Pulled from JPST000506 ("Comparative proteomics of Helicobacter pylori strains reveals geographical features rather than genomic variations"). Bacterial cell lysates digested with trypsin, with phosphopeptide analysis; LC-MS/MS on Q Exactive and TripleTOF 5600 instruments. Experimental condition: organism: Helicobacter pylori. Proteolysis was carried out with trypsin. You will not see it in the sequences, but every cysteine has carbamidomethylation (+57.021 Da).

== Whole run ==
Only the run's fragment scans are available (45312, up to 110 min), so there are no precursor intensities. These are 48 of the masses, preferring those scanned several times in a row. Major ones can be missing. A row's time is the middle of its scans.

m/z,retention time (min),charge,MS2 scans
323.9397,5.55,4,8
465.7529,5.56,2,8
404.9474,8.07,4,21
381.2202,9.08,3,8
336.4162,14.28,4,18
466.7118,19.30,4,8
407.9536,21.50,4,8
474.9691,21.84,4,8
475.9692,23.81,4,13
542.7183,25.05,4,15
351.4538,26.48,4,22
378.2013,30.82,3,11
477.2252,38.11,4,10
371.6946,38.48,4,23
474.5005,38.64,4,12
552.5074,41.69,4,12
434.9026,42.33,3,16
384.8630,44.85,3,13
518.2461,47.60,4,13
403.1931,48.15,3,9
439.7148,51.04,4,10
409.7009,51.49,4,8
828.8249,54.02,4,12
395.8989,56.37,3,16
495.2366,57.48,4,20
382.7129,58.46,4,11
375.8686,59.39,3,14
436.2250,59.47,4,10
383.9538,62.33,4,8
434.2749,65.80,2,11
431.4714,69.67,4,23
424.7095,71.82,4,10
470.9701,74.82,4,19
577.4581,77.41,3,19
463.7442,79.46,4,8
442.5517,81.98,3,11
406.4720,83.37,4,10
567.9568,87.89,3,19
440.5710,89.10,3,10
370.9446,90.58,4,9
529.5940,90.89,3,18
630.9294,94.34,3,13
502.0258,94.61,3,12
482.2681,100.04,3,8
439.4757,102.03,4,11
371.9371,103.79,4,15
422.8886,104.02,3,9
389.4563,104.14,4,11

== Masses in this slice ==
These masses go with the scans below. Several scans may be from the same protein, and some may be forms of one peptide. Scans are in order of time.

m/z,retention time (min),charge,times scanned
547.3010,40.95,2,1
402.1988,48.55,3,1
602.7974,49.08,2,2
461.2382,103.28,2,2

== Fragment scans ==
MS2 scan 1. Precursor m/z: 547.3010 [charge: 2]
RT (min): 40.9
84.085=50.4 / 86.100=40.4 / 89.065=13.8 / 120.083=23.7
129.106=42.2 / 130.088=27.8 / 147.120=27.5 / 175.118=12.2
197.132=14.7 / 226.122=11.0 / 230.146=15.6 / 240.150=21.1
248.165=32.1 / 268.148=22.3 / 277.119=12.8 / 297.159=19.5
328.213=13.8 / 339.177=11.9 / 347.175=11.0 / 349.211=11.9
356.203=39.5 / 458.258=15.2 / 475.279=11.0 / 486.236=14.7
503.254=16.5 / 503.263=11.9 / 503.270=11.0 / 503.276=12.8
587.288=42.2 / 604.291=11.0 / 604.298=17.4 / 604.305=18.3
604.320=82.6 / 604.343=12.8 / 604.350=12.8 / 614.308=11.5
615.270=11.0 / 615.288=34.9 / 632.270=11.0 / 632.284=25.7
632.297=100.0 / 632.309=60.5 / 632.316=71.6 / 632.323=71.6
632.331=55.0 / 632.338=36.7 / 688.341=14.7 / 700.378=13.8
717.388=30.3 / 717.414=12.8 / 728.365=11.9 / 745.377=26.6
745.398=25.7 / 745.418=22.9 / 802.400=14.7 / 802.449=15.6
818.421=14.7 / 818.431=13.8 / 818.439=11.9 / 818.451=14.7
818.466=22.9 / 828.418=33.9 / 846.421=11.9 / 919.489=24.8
Fragment matches: {"604.320": "a5", "632.316": "b5", "356.203": "b3", "615.288": "b5-NH3", "248.165": "y2", "130.088": "y1-NH3", "745.398": "b6", "919.489": "y8-H2O", "120.083": "imm(F)", "230.146": "y2-H2O", "328.213": "a3", "339.177": "b3-NH3", "349.211": "y3", "728.365": "b6-NH3", "614.308": "b5-H2O", "475.279": "a4", "503.270": "b4"}
Best candidate: RQAFEITTK [0.99]

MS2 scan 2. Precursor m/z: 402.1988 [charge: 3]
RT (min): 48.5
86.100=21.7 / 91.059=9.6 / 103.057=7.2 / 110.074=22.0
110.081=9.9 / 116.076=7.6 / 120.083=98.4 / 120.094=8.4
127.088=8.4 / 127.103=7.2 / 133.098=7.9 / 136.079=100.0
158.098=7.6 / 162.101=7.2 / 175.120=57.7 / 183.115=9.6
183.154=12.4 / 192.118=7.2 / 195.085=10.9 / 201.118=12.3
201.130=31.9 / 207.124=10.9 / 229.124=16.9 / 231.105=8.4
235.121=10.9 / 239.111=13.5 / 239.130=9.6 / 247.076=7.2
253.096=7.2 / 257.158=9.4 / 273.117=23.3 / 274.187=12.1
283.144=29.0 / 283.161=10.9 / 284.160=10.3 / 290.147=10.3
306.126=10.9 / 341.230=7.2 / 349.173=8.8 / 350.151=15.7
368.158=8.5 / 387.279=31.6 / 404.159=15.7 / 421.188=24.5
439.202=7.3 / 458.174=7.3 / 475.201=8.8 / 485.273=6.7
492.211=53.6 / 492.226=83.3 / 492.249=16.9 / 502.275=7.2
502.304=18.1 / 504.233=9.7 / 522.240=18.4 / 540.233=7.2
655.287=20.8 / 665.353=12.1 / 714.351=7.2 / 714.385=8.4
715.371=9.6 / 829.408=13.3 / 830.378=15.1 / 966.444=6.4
Fragment matches: {"175.120": "y1", "387.279": "y3", "421.188": "b4-H2O", "110.074": "imm(H)", "522.240": "b5-H2O", "502.304": "y4", "350.151": "b3-H2O", "239.111": "b2", "274.187": "y2", "665.353": "y5", "257.158": "y2-NH3", "368.158": "b3", "439.202": "b4", "540.233": "b5", "485.273": "y4-NH3"}
Best candidate: HTEATYDLVR [0.99]

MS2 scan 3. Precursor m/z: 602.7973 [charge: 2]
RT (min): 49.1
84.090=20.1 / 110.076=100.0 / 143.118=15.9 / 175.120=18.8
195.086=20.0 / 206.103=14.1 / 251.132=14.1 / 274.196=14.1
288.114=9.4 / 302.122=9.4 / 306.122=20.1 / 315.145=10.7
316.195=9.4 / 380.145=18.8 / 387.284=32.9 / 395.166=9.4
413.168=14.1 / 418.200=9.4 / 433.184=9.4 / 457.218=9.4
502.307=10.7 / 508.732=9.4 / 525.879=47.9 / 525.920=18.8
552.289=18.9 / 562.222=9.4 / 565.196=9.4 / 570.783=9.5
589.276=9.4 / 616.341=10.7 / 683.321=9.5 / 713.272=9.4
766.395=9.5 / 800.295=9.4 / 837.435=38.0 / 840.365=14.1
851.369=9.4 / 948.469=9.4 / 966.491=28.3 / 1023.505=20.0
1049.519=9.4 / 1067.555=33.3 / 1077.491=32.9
Fragment matches: {"837.435": "y7", "1067.555": "y9", "966.491": "y8", "175.120": "y1", "380.145": "int. TYD", "502.307": "y4", "766.395": "y6", "948.469": "y8-H2O", "1049.519": "y9-H2O"}
Best candidate: HTEATYDLVR [0.99]

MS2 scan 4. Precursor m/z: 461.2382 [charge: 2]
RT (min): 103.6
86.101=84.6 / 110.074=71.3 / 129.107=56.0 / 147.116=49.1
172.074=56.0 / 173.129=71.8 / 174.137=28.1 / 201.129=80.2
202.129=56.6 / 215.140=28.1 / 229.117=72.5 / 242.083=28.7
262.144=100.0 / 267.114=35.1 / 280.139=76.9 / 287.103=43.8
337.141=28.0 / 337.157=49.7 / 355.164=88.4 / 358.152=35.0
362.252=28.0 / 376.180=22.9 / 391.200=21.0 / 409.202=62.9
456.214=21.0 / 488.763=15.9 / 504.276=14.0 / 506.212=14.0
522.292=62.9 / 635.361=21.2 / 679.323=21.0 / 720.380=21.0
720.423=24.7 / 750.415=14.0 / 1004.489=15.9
Fragment matches: {"262.144": "y2", "172.074": "b2", "147.116": "y1", "287.103": "b3", "391.200": "y3-H2O", "750.415": "y6"}
Best candidate: GNDILFDK [0.99]

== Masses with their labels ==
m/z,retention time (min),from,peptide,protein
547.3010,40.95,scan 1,RQAFEITTK,murA
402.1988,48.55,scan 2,HTEATYDLVR,murA
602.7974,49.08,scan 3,HTEATYDLVR,murA
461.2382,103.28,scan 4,GNDILFDK,murA

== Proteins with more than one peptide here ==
- Scans 1, 2, 3 and 4: 3 peptides of UDP-N-acetylglucosamine 1-carboxyvinyltransferase (murA, P56189). These scans cover residues 81-90, 155-162 and 292-300 of its 422 residues.